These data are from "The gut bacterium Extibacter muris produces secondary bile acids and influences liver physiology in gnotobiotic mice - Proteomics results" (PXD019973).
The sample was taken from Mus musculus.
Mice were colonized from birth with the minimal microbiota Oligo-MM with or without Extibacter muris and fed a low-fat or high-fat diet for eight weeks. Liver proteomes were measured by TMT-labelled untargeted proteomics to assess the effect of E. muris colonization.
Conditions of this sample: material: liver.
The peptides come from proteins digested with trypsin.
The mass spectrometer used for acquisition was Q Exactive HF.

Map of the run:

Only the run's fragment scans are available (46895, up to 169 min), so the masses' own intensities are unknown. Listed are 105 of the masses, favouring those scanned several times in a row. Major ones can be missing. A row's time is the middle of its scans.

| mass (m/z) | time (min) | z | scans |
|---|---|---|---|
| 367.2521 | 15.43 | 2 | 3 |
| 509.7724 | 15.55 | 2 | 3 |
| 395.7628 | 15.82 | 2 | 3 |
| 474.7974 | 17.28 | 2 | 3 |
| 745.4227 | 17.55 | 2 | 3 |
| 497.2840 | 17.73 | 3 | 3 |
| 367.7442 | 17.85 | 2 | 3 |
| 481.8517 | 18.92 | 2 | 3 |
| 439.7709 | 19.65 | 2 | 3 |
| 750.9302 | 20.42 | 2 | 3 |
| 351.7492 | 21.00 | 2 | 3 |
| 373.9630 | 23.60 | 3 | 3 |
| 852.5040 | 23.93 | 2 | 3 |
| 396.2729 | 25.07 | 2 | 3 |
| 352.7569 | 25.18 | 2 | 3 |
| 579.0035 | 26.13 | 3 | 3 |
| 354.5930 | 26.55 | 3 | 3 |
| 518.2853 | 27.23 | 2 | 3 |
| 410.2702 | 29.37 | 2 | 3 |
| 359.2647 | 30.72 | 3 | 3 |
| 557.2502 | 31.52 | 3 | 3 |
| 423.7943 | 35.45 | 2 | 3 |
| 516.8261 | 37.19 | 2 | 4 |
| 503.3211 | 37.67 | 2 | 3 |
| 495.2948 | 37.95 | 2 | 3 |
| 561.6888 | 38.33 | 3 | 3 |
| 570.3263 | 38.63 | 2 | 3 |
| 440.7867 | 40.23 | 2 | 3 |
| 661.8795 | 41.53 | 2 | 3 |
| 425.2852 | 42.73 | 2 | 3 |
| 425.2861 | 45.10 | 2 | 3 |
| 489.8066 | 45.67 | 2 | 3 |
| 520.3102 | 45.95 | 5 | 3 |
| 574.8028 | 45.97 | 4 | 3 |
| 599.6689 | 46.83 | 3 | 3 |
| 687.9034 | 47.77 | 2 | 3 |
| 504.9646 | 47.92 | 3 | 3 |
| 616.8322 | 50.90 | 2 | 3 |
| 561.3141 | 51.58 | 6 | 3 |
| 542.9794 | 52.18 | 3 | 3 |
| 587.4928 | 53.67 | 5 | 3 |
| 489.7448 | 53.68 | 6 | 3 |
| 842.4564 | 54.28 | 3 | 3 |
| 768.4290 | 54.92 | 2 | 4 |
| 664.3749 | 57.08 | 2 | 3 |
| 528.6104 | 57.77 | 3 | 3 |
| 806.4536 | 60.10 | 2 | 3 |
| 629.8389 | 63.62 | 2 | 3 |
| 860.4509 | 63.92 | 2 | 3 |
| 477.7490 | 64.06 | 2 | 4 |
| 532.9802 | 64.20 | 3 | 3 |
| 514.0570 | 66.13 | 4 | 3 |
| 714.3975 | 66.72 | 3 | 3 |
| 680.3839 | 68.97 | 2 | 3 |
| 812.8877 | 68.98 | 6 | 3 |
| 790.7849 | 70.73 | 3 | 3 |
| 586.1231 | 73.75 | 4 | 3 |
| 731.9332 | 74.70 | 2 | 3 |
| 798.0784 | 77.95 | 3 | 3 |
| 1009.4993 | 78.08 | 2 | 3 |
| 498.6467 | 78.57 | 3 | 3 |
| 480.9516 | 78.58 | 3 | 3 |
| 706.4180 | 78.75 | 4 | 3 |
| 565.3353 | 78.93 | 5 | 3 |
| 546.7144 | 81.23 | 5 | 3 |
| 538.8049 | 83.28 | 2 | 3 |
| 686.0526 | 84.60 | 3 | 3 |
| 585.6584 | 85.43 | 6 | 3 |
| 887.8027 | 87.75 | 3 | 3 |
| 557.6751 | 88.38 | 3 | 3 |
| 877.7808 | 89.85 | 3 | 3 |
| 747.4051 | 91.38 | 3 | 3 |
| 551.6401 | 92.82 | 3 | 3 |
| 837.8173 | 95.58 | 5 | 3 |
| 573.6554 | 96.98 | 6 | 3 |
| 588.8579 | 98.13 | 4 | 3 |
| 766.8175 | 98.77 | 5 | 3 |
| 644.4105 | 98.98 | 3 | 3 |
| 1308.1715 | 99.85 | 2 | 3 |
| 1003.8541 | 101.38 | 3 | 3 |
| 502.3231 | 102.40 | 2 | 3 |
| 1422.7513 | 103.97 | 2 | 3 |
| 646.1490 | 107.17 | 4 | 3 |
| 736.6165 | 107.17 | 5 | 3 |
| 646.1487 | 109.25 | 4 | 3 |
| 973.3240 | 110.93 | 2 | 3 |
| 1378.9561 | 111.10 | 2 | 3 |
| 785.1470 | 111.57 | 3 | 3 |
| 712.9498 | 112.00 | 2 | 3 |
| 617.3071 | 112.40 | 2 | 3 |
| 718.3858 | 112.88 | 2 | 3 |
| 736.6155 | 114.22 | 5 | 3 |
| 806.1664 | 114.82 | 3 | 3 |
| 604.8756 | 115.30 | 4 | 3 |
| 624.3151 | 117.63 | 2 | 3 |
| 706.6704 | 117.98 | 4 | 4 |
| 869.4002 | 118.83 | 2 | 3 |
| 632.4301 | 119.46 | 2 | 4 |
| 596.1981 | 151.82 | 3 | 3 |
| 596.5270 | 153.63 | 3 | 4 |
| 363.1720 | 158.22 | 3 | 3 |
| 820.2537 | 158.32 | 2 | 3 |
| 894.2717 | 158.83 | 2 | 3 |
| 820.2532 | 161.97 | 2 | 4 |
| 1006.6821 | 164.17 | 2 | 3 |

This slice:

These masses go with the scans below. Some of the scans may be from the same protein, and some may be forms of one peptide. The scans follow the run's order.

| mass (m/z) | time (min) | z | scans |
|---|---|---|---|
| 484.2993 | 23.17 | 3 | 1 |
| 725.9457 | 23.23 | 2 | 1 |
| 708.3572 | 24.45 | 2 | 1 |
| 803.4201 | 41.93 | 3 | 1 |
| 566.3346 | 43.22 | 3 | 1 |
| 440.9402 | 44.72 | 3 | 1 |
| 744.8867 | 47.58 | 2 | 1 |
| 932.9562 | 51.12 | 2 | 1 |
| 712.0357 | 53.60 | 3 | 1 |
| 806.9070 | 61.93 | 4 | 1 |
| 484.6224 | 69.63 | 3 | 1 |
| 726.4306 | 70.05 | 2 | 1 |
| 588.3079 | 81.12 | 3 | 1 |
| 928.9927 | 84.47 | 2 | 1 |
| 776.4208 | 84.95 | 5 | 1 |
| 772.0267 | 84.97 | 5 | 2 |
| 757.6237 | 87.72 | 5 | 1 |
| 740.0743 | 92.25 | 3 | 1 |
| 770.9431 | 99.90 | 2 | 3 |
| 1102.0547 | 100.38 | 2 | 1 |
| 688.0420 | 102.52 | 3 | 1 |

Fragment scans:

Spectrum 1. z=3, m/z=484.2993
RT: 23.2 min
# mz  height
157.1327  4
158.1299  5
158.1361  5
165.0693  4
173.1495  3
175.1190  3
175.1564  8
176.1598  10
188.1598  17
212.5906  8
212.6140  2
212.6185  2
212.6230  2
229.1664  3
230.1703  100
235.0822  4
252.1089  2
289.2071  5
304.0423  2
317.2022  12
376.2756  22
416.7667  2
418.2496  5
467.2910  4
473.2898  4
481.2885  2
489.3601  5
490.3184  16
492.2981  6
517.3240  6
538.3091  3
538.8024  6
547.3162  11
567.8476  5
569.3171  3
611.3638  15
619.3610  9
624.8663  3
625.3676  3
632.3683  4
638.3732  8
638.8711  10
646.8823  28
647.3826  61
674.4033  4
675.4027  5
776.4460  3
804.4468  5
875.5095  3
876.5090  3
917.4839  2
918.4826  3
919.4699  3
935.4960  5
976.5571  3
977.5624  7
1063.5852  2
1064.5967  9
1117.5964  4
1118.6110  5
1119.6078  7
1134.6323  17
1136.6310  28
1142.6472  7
Ranking:
1) [TMT6plex]-STGK[TMT6plex]ENK[TMT6plex] - secure
From: Heat shock cognate 71 kDa protein (Hspa8, P63017) (or a close relative)
Fragment assignments: cleaved tag 230.1703, a1 289.2071, b1 317.2022, y1 376.2756, b4(2+) 416.7667, b2 418.2496, y2-17 473.2898, b5(2+) 481.2885, y2 490.3184, y5(2+) 517.3240, b6(2+) 538.3091, y6(2+) 567.8476, y3 619.3610

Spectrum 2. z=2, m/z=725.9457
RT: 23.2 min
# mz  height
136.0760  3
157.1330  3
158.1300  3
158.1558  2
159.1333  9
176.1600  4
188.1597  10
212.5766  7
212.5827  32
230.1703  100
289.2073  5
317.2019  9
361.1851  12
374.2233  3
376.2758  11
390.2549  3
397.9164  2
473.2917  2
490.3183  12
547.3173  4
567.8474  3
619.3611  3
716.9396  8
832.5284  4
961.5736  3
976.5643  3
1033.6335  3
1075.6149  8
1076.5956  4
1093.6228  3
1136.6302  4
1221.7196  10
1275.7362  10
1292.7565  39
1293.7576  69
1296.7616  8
The same neutral mass as scan 1, in a different charge state and at about the same time. The peaks in common include that scan's b1, y1, y2, y3 and y6(2+).
Ranking:
1) [TMT6plex]-STGK[TMT6plex]ENK[TMT6plex] - secure
From: Heat shock cognate 71 kDa protein (Hspa8, P63017) (or a close relative)
Fragment assignments: cleaved tag 230.1703, a1 289.2073, b1 317.2019, y1 376.2758, a2 390.2549, y2-17 473.2917, y2 490.3183, y6(2+) 567.8474, y3 619.3611, parent-18(2+) 716.9396, b4 832.5284, b5 961.5736, y5 1033.6335, b6 1075.6149

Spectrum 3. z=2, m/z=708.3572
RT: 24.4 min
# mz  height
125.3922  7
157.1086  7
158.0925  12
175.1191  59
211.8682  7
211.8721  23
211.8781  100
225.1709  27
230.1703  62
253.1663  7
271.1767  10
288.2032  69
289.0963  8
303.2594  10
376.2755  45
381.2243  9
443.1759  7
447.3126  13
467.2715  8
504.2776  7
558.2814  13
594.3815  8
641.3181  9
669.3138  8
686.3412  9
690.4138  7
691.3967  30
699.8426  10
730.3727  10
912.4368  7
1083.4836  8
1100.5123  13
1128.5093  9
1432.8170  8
Ranking:
1) RLQC[Carbamidomethyl]QPESELR - secure
From: 2-oxo-4-hydroxy-4-carboxy-5-ureidoimidazoline decarboxylase (Urad, Q283N4)
Fragment assignments: y1-18 157.1086, y1-17 158.0925, y1 175.1191, b2-17 253.1663, y2-17 271.1767, y2 288.2032, b3-17 381.2243, internal PESE 443.1759, y4 504.2776, b4 558.2814, b5-17 669.3138, b5 686.3412, parent-17(2+) 699.8426, y6 730.3727, b7 912.4368, a9 1100.5123, b9 1128.5093

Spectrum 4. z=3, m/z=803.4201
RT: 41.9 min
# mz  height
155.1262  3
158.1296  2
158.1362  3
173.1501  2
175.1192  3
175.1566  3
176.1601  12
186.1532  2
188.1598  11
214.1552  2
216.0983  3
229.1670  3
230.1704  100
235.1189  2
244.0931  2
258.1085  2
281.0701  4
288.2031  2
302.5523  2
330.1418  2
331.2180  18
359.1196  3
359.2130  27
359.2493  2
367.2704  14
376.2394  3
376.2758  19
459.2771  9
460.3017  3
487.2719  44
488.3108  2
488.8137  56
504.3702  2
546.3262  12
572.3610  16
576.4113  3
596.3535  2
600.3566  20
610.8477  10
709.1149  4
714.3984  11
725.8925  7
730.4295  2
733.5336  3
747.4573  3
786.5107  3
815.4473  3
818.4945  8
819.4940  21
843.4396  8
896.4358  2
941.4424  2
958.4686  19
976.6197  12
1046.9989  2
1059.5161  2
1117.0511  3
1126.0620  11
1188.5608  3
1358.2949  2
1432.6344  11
Ranking:
1) [TMT6plex]-EQINEDTEEDGGEK[TMT6plex]K[TMT6plex] - secure
From: High mobility group nucleosome-binding domain-containing protein 5 (Hmgn5, Q9JL35)
Fragment assignments: internal NE-28 216.0983, cleaved tag 230.1704, internal NE 244.0931, a1 331.2180, internal NED 359.1196, b1 359.2130, y1-17 359.2493, y2(2+) 367.2704, y1 376.2758, a2 459.2771, y4(2+) 460.3017, b2 487.2719, y5(2+) 488.8137, y6(2+) 546.3262, a3 572.3610, b3 600.3566, y7(2+) 610.8477, b4 714.3984, y9(2+) 725.8925, y2 733.5336, a5 815.4473, b5 843.4396, y12-17(2+) 896.4358, b6-17 941.4424, b6 958.4686, y5 976.6197, b7 1059.5161, b8 1188.5608, b10 1432.6344

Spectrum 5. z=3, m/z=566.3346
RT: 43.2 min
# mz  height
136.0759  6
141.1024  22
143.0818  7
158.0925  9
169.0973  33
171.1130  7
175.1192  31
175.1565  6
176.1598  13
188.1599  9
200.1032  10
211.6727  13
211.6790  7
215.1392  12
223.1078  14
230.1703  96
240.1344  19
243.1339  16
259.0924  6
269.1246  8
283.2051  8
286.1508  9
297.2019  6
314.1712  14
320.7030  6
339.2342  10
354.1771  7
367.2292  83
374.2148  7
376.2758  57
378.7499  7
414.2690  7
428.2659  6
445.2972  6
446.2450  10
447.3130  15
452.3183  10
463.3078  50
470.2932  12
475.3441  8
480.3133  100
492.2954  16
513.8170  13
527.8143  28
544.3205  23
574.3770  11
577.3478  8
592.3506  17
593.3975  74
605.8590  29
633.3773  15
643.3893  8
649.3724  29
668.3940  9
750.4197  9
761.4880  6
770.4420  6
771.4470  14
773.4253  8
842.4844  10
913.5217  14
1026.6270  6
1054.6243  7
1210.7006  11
Ranking:
1) [TMT6plex]-TRPTVAAGAVGLAQR - probable
From: Medium-chain specific acyl-CoA dehydrogenase, mitochondrial (Acadm, P45952)
Fragment assignments: y1-17 158.0925, y1 175.1192, internal AAG 200.1032, cleaved tag 230.1703, y2-17 286.1508, y3 374.2148, b6(2+) 428.2659, b2-17 470.2932, b8(2+) 492.2954, b9(2+) 527.8143, y5 544.3205, b10(2+) 577.3478, b11(2+) 605.8590, y6 643.3893, b4-17 668.3940, y8 771.4470, y9 842.4844, y10 913.5217, a9 1026.6270, b9 1054.6243, b11 1210.7006

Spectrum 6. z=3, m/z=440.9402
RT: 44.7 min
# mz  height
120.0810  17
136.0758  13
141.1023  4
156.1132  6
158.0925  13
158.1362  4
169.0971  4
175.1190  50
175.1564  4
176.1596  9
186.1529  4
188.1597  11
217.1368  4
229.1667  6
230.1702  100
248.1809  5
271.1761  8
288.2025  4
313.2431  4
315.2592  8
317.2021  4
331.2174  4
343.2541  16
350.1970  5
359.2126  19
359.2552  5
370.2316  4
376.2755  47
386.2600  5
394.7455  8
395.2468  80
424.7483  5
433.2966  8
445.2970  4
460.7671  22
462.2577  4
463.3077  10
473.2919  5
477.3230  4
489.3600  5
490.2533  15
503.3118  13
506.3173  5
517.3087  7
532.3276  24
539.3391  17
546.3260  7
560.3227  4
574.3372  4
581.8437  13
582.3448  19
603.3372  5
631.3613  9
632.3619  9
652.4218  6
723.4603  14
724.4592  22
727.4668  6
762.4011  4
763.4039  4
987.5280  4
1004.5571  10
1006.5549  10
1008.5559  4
Ranking:
1) [TMT6plex]-SK[TMT6plex]DMIIR - secure
From: Medium-chain acyl-CoA ligase ACSF2, mitochondrial (Acsf2, Q8VCW8)
Fragment assignments: y1-17 158.0925, y1 175.1190, cleaved tag 230.1702, y2-17 271.1761, y2 288.2025, b1 317.2021, b3(2+) 395.2468, b4(2+) 460.7671, b5(2+) 517.3087, y4 532.3276

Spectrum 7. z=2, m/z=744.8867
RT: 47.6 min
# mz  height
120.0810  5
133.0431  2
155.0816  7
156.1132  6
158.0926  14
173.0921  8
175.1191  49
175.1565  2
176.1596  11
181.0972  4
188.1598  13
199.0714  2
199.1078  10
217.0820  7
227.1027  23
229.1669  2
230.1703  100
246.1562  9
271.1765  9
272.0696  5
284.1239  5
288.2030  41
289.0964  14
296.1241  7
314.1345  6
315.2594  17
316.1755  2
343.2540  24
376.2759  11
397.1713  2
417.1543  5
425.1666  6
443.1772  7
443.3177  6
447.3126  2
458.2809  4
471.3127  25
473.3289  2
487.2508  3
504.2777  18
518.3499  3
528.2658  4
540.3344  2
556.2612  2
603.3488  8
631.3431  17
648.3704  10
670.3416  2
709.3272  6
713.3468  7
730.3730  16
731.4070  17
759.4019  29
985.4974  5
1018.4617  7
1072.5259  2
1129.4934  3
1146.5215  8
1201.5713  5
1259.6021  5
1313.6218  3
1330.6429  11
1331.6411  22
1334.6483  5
Compared with scan 3, the neutral mass is about 73.06 Da heavier. Shared peaks include scan 3's y1, y2, y4 and y6. Moved by the same mass: scan 3's b4 to 631.3431 (b3 here), b5 to 759.4019 (b4 here), b7 to 985.4974 (b6 here), b9 to 1201.5713 (b8 here).
Ranking:
1) [TMT6plex]-LQC[Carbamidomethyl]QPESELR - secure
From: 2-oxo-4-hydroxy-4-carboxy-5-ureidoimidazoline decarboxylase (Urad, Q283N4)
Fragment assignments: imm(C(cam)) 133.0431, y1-17 158.0926, y1 175.1191, internal ES-18 199.0714, internal PE-28 199.1078, internal ES 217.0820, internal PE 227.1027, cleaved tag 230.1703, y2-17 271.1765, y2 288.2030, internal QC[Carbamidomethyl] 289.0964, internal PES-18 296.1241, internal PES 314.1345, a1 315.2594, b1 343.2540, internal QC[Carbamidomethyl]Q 417.1543, internal PESE 443.1772, a2 443.3177, b2 471.3127, y4-17 487.2508, y4 504.2777, internal PESEL 556.2612, a3 603.3488, b3 631.3431, y6-17 713.3468, y6 730.3730, a4 731.4070, b4 759.4019, b6 985.4974, y8 1018.4617, b7 1072.5259, y9-17 1129.4934, y9 1146.5215, b8 1201.5713

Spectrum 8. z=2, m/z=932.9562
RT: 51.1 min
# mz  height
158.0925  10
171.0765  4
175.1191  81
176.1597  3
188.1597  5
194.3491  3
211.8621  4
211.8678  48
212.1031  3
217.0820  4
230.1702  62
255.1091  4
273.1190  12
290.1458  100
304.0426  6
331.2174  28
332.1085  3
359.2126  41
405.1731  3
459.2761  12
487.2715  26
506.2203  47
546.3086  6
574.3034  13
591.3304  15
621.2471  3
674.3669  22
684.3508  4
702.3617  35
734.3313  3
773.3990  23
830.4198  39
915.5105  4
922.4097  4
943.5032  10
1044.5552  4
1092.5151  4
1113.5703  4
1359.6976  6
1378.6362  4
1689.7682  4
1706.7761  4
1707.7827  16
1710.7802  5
Ranking:
1) [TMT6plex]-EQSQAGLTSLDTDDR - secure
From: 2-oxo-4-hydroxy-4-carboxy-5-ureidoimidazoline decarboxylase (Urad, Q283N4)
Fragment assignments: y1-17 158.0925, y1 175.1191, internal DT 217.0820, cleaved tag 230.1702, y2-17 273.1190, y2 290.1458, a1 331.2174, internal DTD 332.1085, b1 359.2126, y3 405.1731, a2 459.2761, b2 487.2715, y4 506.2203, a3 546.3086, b3 574.3034, y5 621.2471, a4 674.3669, b4-18 684.3508, b4 702.3617, y6 734.3313, b5 773.3990, b6 830.4198, a7 915.5105, y8 922.4097, b7 943.5032, b8 1044.5552, y10 1092.5151, b9-18 1113.5703, b11 1359.6976, y13 1378.6362

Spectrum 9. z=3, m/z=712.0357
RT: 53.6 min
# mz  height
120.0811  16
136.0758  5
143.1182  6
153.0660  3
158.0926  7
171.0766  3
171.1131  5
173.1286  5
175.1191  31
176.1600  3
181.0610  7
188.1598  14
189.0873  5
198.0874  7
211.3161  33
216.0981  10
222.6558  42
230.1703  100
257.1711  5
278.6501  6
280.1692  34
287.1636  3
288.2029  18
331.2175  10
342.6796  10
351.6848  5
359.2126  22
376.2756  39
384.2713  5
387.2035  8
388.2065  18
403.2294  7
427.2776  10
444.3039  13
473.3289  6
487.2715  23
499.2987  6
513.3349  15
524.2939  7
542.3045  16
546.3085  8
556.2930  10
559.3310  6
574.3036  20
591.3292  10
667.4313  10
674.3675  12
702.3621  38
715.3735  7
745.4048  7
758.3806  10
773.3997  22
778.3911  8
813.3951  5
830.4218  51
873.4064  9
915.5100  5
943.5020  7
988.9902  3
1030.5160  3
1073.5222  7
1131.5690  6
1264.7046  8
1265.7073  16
Against scan 8, this peptide measures about 269.19 Da heavier. Shared peaks include that scan's b1, b2, b3, b4, b5, b6, b7 and y1. Moved by the same mass: that scan's y2 to 559.3310 (y4 here).
Ranking:
1) [TMT6plex]-EQSQAGLTSLDTDDRLR - secure
From: 2-oxo-4-hydroxy-4-carboxy-5-ureidoimidazoline decarboxylase (Urad, Q283N4)
Fragment assignments: internal GL-28 143.1182, y1-17 158.0926, internal TS-18 171.0766, internal GL 171.1131, y1 175.1191, internal TS 189.0873, internal QS-18 198.0874, internal QS 216.0981, y3(2+) 222.6558, cleaved tag 230.1703, y4(2+) 280.1692, y2 288.2029, a1 331.2175, b1 359.2126, y6(2+) 388.2065, y3-17 427.2776, y3 444.3039, b2 487.2715, y4-17 542.3045, a3 546.3085, b3-18 556.2930, y4 559.3310, b3 574.3036, a4 674.3675, b4 702.3621, a5 745.4048, y6-17 758.3806, b5 773.3997, b6-17 813.3951, b6 830.4218, y7-17 873.4064, a7 915.5100, b7 943.5020, y9-17 1073.5222

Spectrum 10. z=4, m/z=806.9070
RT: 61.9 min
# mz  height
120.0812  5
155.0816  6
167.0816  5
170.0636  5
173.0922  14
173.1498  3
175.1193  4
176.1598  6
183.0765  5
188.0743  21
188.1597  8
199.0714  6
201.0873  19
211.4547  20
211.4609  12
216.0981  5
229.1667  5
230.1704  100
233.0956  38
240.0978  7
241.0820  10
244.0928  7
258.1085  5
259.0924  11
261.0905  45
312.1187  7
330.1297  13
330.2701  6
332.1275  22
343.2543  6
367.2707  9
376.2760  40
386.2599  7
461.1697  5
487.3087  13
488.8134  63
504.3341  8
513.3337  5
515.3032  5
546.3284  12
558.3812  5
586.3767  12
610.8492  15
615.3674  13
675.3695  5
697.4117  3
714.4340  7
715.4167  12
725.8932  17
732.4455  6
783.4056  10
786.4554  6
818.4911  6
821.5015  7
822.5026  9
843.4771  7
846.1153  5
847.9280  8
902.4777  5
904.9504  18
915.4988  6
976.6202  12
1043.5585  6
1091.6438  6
Compared with scan 4, this peptide measures about 816.36 Da heavier. Shared peaks include that scan's y1, y2(2+), y5, y5(2+), y6(2+), y7(2+) and y9(2+).
Ranking:
1) MEAEEVK[TMT6plex]EQINEDTEEDGGEK[TMT6plex]K[TMT6plex] - secure
From: High mobility group nucleosome-binding domain-containing protein 5 (Hmgn5, Q9JL35)
Fragment assignments: internal EA-28 173.0922, internal EA-18 183.0765, internal EA 201.0873, internal NE-28 216.0981, cleaved tag 230.1704, a2 233.0956, internal EQ-18 240.0978, internal EE-18 241.0820, internal NE 244.0928, internal EQ 258.1085, internal EE 259.0924, b2 261.0905, internal EAE-18 312.1187, internal EAE 330.1297, b3 332.1275, y2(2+) 367.2707, y1 376.2760, b4 461.1697, internal K[TMT6plex]E 487.3087, y5(2+) 488.8134, y6(2+) 546.3284, internal EVK[TMT6plex] 586.3767, y7(2+) 610.8492, internal K[TMT6plex]EQ 615.3674, y8(2+) 675.3695, internal VK[TMT6plex]EQ 714.4340, internal EEVK[TMT6plex] 715.4167, y9(2+) 725.8932, y10(2+) 783.4056, y16(3+) 846.1153, y11(2+) 847.9280, y12(2+) 904.9504, y5 976.6202, y6 1091.6438

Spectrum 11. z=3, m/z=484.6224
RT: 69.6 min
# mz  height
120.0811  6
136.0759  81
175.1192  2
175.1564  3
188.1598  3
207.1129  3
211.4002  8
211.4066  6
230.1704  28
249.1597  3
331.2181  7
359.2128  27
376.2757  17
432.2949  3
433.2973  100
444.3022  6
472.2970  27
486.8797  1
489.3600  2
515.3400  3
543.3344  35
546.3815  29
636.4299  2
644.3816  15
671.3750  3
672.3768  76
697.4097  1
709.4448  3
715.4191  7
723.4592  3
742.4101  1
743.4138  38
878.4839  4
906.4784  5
Ranking:
1) [TMT6plex]-EIAEAYLGK[TMT6plex] - secure
From: Heat shock cognate 71 kDa protein (Hspa8, P63017)
Fragment assignments: imm(Y) 136.0759, cleaved tag 230.1704, a1 331.2181, b1 359.2128, y1 376.2757, y2 433.2973, a2 444.3022, b2 472.2970, a3 515.3400, b3 543.3344, y3 546.3815, a4 644.3816, b4 672.3768, y4 709.4448, a5 715.4191, b5 743.4138, a6 878.4839, b6 906.4784

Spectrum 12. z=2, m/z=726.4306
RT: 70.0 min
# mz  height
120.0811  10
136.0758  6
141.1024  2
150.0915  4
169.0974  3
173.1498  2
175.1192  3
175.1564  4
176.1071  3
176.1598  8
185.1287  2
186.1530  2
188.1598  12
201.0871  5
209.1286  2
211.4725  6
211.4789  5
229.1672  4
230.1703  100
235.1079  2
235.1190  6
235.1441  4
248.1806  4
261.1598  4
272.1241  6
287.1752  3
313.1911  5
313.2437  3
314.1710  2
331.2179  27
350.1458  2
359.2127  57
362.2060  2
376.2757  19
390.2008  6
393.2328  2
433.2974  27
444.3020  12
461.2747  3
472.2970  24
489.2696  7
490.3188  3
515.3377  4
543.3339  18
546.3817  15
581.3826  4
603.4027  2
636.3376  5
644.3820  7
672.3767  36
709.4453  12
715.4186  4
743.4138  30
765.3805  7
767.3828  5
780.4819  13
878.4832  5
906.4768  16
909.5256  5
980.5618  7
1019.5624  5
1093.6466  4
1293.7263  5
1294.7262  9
Same neutral mass as scan 11, at another charge and at about the same time. Recurring here: that scan's b3, b4, b5, b6, y1, y2, y3 and y4.
Ranking:
1) [TMT6plex]-EIAEAYLGK[TMT6plex] - secure
From: Heat shock cognate 71 kDa protein (Hspa8, P63017)
Fragment assignments: imm(Y) 136.0758, internal IA 185.1287, internal AE 201.0871, cleaved tag 230.1703, internal AY 235.1079, internal AEA 272.1241, internal IAE 314.1710, a1 331.2179, b1 359.2127, y1 376.2757, y2 433.2974, a2 444.3020, b2 472.2970, a3 515.3377, b3 543.3339, y3 546.3817, a4 644.3820, b4 672.3767, y4 709.4453, a5 715.4186, b5 743.4138, y5 780.4819, a6 878.4832, b6 906.4768, y6 909.5256, y7 980.5618, b7 1019.5624, y8 1093.6466

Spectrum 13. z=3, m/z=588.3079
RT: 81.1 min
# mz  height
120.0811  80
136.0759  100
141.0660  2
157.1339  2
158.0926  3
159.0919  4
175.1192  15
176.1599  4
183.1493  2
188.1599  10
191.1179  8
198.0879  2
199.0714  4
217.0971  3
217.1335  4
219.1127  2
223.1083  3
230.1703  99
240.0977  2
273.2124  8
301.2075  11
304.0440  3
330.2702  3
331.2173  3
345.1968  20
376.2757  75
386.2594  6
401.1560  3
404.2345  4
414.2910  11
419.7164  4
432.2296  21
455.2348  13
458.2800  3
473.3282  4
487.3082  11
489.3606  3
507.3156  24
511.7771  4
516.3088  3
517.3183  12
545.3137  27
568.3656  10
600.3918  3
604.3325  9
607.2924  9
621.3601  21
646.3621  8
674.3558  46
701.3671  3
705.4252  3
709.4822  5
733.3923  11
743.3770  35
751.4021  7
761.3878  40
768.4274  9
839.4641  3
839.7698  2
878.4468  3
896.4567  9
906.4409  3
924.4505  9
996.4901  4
Ranking:
1) [TMT6plex]-N[Deamidated]SLESYAFNMK[TMT6plex] - secure
From: Heat shock cognate 71 kDa protein (Hspa8, P63017)
Fragment assignments: imm(F) 120.0811, imm(Y) 136.0759, internal AF-28 191.1179, internal AF 219.1127, cleaved tag 230.1703, b1 345.1968, y1 376.2757, a2 404.2345, b2 432.2296, y2 507.3156, a3 517.3183, b3 545.3137, y3-17 604.3325, y3 621.3601, a4 646.3621, b4 674.3558, a5 733.3923, b5-18 743.3770, y4-17 751.4021, b5 761.3878, y4 768.4274, y5 839.4641, a6 896.4567, b6-18 906.4409, b6 924.4505

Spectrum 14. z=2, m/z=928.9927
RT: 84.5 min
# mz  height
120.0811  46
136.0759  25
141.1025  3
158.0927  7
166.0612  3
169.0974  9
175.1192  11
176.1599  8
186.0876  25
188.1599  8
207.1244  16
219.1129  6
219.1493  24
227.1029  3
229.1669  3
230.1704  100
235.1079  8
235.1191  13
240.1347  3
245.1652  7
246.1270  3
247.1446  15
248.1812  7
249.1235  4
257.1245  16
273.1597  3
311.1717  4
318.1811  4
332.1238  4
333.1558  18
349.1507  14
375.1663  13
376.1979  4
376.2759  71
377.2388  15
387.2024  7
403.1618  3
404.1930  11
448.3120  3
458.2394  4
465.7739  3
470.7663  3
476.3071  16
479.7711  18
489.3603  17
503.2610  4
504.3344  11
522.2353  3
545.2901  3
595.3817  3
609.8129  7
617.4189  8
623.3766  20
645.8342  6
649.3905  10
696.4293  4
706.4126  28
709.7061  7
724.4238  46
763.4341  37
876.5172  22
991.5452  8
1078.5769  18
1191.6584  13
Ranking:
1) VFANAYLSDLGGC[Carbamidomethyl]IK[TMT6plex] - secure
From: Aldehyde dehydrogenase 1A1 (Aldh1a1, P24549)
Fragment assignments: imm(F) 120.0811, imm(Y) 136.0759, a2 219.1493, cleaved tag 230.1704, b2 247.1446, internal ANA 257.1245, b3 318.1811, internal FAN 333.1558, internal NAY 349.1507, y1 376.2759, internal FANA 404.1930, y2 489.3603, b5 503.2610, y3 649.3905, y4 706.4126, y5 763.4341, y6 876.5172, y7 991.5452, y8 1078.5769, y9 1191.6584

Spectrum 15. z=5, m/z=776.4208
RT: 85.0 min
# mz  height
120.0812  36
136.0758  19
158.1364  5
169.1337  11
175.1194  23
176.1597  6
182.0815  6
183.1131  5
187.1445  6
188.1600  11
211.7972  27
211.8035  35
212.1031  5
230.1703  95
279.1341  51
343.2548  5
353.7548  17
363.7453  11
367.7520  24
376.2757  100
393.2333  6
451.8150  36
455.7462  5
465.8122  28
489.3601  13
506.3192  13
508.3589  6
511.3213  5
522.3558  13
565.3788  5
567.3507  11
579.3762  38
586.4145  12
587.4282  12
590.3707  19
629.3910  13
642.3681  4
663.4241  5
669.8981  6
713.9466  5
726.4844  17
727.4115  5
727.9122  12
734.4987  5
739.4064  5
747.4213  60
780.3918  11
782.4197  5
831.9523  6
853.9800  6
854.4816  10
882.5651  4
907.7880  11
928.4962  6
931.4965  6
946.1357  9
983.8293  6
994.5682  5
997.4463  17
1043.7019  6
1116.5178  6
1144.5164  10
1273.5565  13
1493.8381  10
Ranking:
1) [TMT6plex]-K[TMT6plex]FPVLNPATEEVIC[Carbamidomethyl]HVEEGDK[TMT6plex]ADVDK[TMT6plex] plus a sodium ion in place of a proton (+21.982 Da), site not determined - probable
From: Aldehyde dehydrogenase 1A1 (Aldh1a1, P24549) (or a close relative)
Fragment assignments: imm(F) 120.0812, cleaved tag 230.1703, b2(2+) 367.7520, y1 376.2757, b4(2+) 465.8122, b5(2+) 522.3558, y6(2+) 567.3507, b6(2+) 579.3762, b1 587.4282, y3 590.3707, b8(2+) 663.4241, b9(2+) 713.9466, b2 734.4987, b15(3+) 739.4064, y10(2+) 782.4197, y11(2+) 831.9523, b11(2+) 853.9800, b11(2+) isotope 854.4816, y20(3+) 907.7880, b5 1043.7019

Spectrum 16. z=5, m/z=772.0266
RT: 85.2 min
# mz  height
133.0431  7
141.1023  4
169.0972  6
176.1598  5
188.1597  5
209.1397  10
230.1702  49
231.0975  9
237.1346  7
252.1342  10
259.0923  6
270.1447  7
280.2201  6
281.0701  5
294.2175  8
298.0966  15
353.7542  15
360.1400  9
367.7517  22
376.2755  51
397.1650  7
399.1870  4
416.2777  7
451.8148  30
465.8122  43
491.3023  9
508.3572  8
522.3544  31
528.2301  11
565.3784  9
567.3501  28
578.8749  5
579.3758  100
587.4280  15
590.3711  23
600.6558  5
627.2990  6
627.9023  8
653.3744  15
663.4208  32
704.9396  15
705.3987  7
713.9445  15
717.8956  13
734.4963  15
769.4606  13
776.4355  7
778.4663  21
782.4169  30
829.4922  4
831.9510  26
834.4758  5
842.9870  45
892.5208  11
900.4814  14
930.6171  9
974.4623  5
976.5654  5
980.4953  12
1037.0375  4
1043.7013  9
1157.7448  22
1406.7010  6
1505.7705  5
Against scan 15, this peptide measures about 21.97 Da lighter. The peaks in common include that scan's b6(2+), b8(2+), b9(2+), y1, y3, y6(2+), y10(2+) and y11(2+). Moved by the same mass, divided by the ion's charge: that scan's b11(2+) to 842.9870.
Ranking:
1) [TMT6plex]-K[TMT6plex]FPVLNPATEEVIC[Carbamidomethyl]HVEEGDK[TMT6plex]ADVDK[TMT6plex] - secure
From: Aldehyde dehydrogenase 1A1 (Aldh1a1, P24549) (or a close relative)
Fragment assignments: imm(C(cam)) 133.0431, internal PA-28 141.1023, internal PA 169.0972, internal HV-28 209.1397, cleaved tag 230.1702, internal TE 231.0975, internal HV 237.1346, internal PAT-18 252.1342, internal EE 259.0923, internal PAT 270.1447, b1(2+) 294.2175, internal C[Carbamidomethyl]H 298.0966, internal TEE 360.1400, b2(2+) 367.7517, y1 376.2755, internal C[Carbamidomethyl]HV 397.1650, internal PATE 399.1870, b3(2+) 416.2777, b4(2+) 465.8122, y2 491.3023, b5(2+) 522.3544, internal PATEE 528.2301, y6(2+) 567.3501, b6(2+) 579.3758, b1 587.4280, y3 590.3711, y12(3+) 600.6558, internal PATEEV 627.2990, b7(2+) 627.9023, y8(2+) 653.3744, b8(2+) 663.4208, b9-18(2+) 704.9396, y4 705.3987, b9(2+) 713.9445, y9(2+) 717.8956, b2 734.4963, b10-18(2+) 769.4606, y5 776.4355, b10(2+) 778.4663, y10(2+) 782.4169, y11(2+) 831.9510, b11-17(2+) 834.4758, b11(2+) 842.9870, b12(2+) 892.5208, y12(2+) 900.4814, b4 930.6171, y13(2+) 980.4953, y14(2+) 1037.0375, b5 1043.7013, b6 1157.7448

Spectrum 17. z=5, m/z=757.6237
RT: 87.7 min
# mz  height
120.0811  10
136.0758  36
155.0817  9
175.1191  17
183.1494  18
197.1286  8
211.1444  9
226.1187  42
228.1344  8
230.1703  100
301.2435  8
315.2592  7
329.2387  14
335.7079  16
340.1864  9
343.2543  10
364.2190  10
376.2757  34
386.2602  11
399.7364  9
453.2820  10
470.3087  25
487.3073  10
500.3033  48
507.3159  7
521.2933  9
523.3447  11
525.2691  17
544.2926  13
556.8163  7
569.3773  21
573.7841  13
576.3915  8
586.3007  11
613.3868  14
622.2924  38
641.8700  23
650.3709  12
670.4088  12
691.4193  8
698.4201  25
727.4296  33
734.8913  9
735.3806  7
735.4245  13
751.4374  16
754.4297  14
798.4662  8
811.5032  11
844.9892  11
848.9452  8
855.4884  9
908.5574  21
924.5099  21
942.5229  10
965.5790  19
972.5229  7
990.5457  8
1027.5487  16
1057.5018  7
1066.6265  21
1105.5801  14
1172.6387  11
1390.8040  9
Ranking:
1) [TMT6plex]-GVNIGGAGSYIYEK[TMT6plex]PQTEAPQVTGPIEVPVVR - probable
From: Cysteine-rich protein 2 (Crip2, Q9DCT8)
Fragment assignments: imm(Y) 136.0758, y1 175.1191, internal IGG 228.1344, cleaved tag 230.1703, internal PIE 340.1864, b2 386.2602, y4-17 453.2820, y4 470.3087, b3 500.3033, y5 569.3773, b4 613.3868, internal YEK[TMT6plex] 650.3709, b5 670.4088, y6 698.4201, b6 727.4296, b7 798.4662, y7 811.5032, b8 855.4884, y8 908.5574, b9-18 924.5099, b9 942.5229, y9 965.5790, y10 1066.6265, b10 1105.5801, y13 1390.8040

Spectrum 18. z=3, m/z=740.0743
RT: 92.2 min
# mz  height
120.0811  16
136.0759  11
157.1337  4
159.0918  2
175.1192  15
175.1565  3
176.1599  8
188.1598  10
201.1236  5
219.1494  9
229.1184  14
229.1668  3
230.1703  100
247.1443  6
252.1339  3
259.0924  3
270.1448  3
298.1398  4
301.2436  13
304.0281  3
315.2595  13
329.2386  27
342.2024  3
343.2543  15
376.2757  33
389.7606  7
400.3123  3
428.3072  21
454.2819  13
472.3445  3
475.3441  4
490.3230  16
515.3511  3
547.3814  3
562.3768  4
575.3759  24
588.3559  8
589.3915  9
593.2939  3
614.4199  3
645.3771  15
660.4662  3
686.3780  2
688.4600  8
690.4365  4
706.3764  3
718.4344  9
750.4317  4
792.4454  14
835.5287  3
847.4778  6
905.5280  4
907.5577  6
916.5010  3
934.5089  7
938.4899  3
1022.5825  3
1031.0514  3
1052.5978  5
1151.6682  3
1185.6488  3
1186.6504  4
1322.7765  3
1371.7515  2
Ranking:
1) [TMT6plex]-IFVEESVYDEFVK[TMT6plex]R - secure
From: Aldehyde dehydrogenase 1A1 (Aldh1a1, P24549)
Fragment assignments: imm(F) 120.0811, imm(Y) 136.0759, y1 175.1192, cleaved tag 230.1703, a1 315.2595, b1 343.2543, y4(2+) 389.7606, y5(2+) 454.2819, b2 490.3230, y2-17 515.3511, b3 589.3915, y3-17 614.4199, y9(2+) 686.3780, a4 690.4365, b4 718.4344, b5 847.4778, y5 907.5577, b6-18 916.5010, b6 934.5089, y13(2+) 938.4899, y6 1022.5825, y7 1185.6488, y7 isotope 1186.6504, y9 1371.7515
Looks chimeric with: [TMT6plex]-VVFIFGPDK[TMT6plex] [z=2] - y1 376.2757, b2 428.3072, b3 575.3759, y3 588.3559, y4 645.3771, b4 688.4600, y5 792.4454, b5 835.5287, y6 905.5280, y7 1052.5978, y8 1151.6682

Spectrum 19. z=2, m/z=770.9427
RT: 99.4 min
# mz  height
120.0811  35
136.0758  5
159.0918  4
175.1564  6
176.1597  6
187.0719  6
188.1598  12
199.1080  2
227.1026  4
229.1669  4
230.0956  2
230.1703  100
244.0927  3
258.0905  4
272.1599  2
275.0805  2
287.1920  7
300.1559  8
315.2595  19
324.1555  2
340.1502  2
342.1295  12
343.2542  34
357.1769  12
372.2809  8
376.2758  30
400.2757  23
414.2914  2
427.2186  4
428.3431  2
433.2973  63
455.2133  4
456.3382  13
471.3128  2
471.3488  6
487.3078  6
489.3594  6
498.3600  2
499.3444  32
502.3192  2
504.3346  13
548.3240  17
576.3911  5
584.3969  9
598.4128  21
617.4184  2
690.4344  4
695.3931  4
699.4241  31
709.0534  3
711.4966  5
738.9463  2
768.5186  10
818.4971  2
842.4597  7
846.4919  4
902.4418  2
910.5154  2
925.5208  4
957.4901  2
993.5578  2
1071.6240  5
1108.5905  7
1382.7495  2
Ranking:
1) [TMT6plex]-LLQDFFN[Deamidated]GK[TMT6plex] - secure
From: Heat shock cognate 71 kDa protein (Hspa8, P63017) (or a close relative)
Fragment assignments: imm(F) 120.0811, cleaved tag 230.1703, internal QD 244.0927, a1 315.2595, b1 343.2542, internal LQD 357.1769, y1 376.2758, a2 428.3431, y2 433.2973, b2 456.3382, y3 548.3240, b3 584.3969, y4 695.3931, b4 699.4241, a5 818.4971, y5 842.4597, b5 846.4919, y6 957.4901, b6 993.5578, b7 1108.5905

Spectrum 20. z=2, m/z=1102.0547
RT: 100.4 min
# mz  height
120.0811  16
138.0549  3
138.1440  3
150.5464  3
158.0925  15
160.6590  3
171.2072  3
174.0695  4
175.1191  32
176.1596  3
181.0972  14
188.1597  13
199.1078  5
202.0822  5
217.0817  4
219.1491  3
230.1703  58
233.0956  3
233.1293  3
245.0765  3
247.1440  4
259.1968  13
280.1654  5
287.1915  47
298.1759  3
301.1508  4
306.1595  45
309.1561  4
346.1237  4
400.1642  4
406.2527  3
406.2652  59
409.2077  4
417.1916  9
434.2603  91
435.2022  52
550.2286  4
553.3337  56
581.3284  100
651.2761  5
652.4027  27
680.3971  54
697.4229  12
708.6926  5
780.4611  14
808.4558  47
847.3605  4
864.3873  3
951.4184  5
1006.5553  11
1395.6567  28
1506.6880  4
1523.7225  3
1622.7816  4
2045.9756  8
Ranking:
1) [TMT6plex]-GFFVQPTVFSNVTDEMR - secure
From: Aldehyde dehydrogenase 1A1 (Aldh1a1, P24549) (or a close relative)
Fragment assignments: imm(F) 120.0811, y1-17 158.0925, y1 175.1191, internal PT-18 181.0972, internal PT 199.1078, internal SN 202.0822, internal TD 217.0817, internal FV-28 219.1491, cleaved tag 230.1703, internal DE 245.0765, internal FV 247.1440, a1 259.1968, internal PTV-18 280.1654, b1 287.1915, internal PTV 298.1759, internal SNV 301.1508, y2 306.1595, internal TDE 346.1237, a2 406.2652, y3-18 417.1916, b2 434.2603, y3 435.2022, y4 550.2286, a3 553.3337, b3 581.3284, y5 651.2761, a4 652.4027, b4 680.3971, a5 780.4611, b5 808.4558, y7-17 847.3605, y7 864.3873, y8 951.4184, b7 1006.5553, y12 1395.6567, y13-17 1506.6880, y13 1523.7225, y14 1622.7816

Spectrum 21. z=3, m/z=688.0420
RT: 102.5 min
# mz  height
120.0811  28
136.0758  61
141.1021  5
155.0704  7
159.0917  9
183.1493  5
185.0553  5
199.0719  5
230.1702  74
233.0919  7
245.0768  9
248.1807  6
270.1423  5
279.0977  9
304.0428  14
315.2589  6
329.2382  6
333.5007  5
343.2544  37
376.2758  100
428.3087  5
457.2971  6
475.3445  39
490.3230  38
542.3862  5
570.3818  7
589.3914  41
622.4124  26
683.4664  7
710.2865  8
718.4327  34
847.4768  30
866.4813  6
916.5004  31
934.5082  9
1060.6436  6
Against scan 18, this peptide measures about 156.10 Da lighter. The peaks in common include scan 18's b1, b2, b3, b4, b5 and b6. Shifted by that mass: scan 18's y6 to 866.4813 (y5 here).
Ranking:
1) [TMT6plex]-IFVEESVYDEFVK[TMT6plex] - secure
From: Aldehyde dehydrogenase 1A1 (Aldh1a1, P24549)
Fragment assignments: imm(F) 120.0811, imm(Y) 136.0758, cleaved tag 230.1702, internal DE 245.0768, internal YD 279.0977, a1 315.2589, b1 343.2544, y1 376.2758, y2 475.3445, b2 490.3230, b3 589.3914, y3 622.4124, b4 718.4327, b5 847.4768, y5 866.4813, b6-18 916.5004, b6 934.5082

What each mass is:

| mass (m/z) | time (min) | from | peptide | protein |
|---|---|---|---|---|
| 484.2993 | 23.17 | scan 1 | [TMT6plex]-STGK[TMT6plex]ENK[TMT6plex] | Hspa8 (or a close relative) |
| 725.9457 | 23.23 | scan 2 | [TMT6plex]-STGK[TMT6plex]ENK[TMT6plex] | Hspa8 (or a close relative) |
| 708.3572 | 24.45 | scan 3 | RLQC[Carbamidomethyl]QPESELR | Urad |
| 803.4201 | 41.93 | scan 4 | [TMT6plex]-EQINEDTEEDGGEK[TMT6plex]K[TMT6plex] | Hmgn5 |
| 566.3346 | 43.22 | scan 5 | [TMT6plex]-TRPTVAAGAVGLAQR | Acadm |
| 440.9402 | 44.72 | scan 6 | [TMT6plex]-SK[TMT6plex]DMIIR | Acsf2 |
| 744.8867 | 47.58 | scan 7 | [TMT6plex]-LQC[Carbamidomethyl]QPESELR | Urad |
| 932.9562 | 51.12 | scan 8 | [TMT6plex]-EQSQAGLTSLDTDDR | Urad |
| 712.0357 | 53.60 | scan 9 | [TMT6plex]-EQSQAGLTSLDTDDRLR | Urad |
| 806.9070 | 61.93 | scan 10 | MEAEEVK[TMT6plex]EQINEDTEEDGGEK[TMT6plex]K[TMT6plex] | Hmgn5 |
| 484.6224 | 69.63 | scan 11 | [TMT6plex]-EIAEAYLGK[TMT6plex] | Hspa8 |
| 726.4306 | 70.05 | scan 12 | [TMT6plex]-EIAEAYLGK[TMT6plex] | Hspa8 |
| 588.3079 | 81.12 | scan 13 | [TMT6plex]-N[Deamidated]SLESYAFNMK[TMT6plex] | Hspa8 |
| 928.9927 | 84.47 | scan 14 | VFANAYLSDLGGC[Carbamidomethyl]IK[TMT6plex] | Aldh1a1 |
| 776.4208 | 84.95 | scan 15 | [TMT6plex]-K[TMT6plex]FPVLNPATEEVIC[Carbamidomethyl]HVEEGDK[TMT6plex]ADVDK[TMT6plex] with a sodium ion in place of a proton (+21.982 Da) (unlocalised) | Aldh1a1 (or a close relative) |
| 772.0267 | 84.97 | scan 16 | [TMT6plex]-K[TMT6plex]FPVLNPATEEVIC[Carbamidomethyl]HVEEGDK[TMT6plex]ADVDK[TMT6plex] | Aldh1a1 (or a close relative) |
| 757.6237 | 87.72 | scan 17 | [TMT6plex]-GVNIGGAGSYIYEK[TMT6plex]PQTEAPQVTGPIEVPVVR | Crip2 |
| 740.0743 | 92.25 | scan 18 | [TMT6plex]-IFVEESVYDEFVK[TMT6plex]R | Aldh1a1 |
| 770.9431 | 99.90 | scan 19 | [TMT6plex]-LLQDFFN[Deamidated]GK[TMT6plex] | Hspa8 (or a close relative) |
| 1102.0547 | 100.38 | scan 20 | [TMT6plex]-GFFVQPTVFSNVTDEMR | Aldh1a1 (or a close relative) |
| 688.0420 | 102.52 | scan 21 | [TMT6plex]-IFVEESVYDEFVK[TMT6plex] | Aldh1a1 |

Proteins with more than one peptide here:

- Scans 1, 2, 11, 12, 13 and 19: 4 peptides of Heat shock cognate 71 kDa protein (Hspa8, P63017). These scans cover residues 129-137, 349-357, 494-500 and 540-550 of its 646 residues. 2 of the peptides could also come from a close relative.
- Scans 3, 7, 8 and 9: 4 peptides of 2-oxo-4-hydroxy-4-carboxy-5-ureidoimidazoline decarboxylase (Urad, Q283N4). These scans cover residues 87-103 and 138-148 of its 178 residues.
- Scans 4 and 10: 2 peptides of High mobility group nucleosome-binding domain-containing protein 5 (Hmgn5, Q9JL35). These scans cover residues 92-113 of its 406 residues.
- Scans 14, 15, 16, 18, 20 and 21: 5 peptides of Aldehyde dehydrogenase 1A1 (Aldh1a1, P24549). These scans cover residues 37-62, 114-128, 309-322 and 379-395 of its 501 residues. 2 of the peptides could also come from a close relative.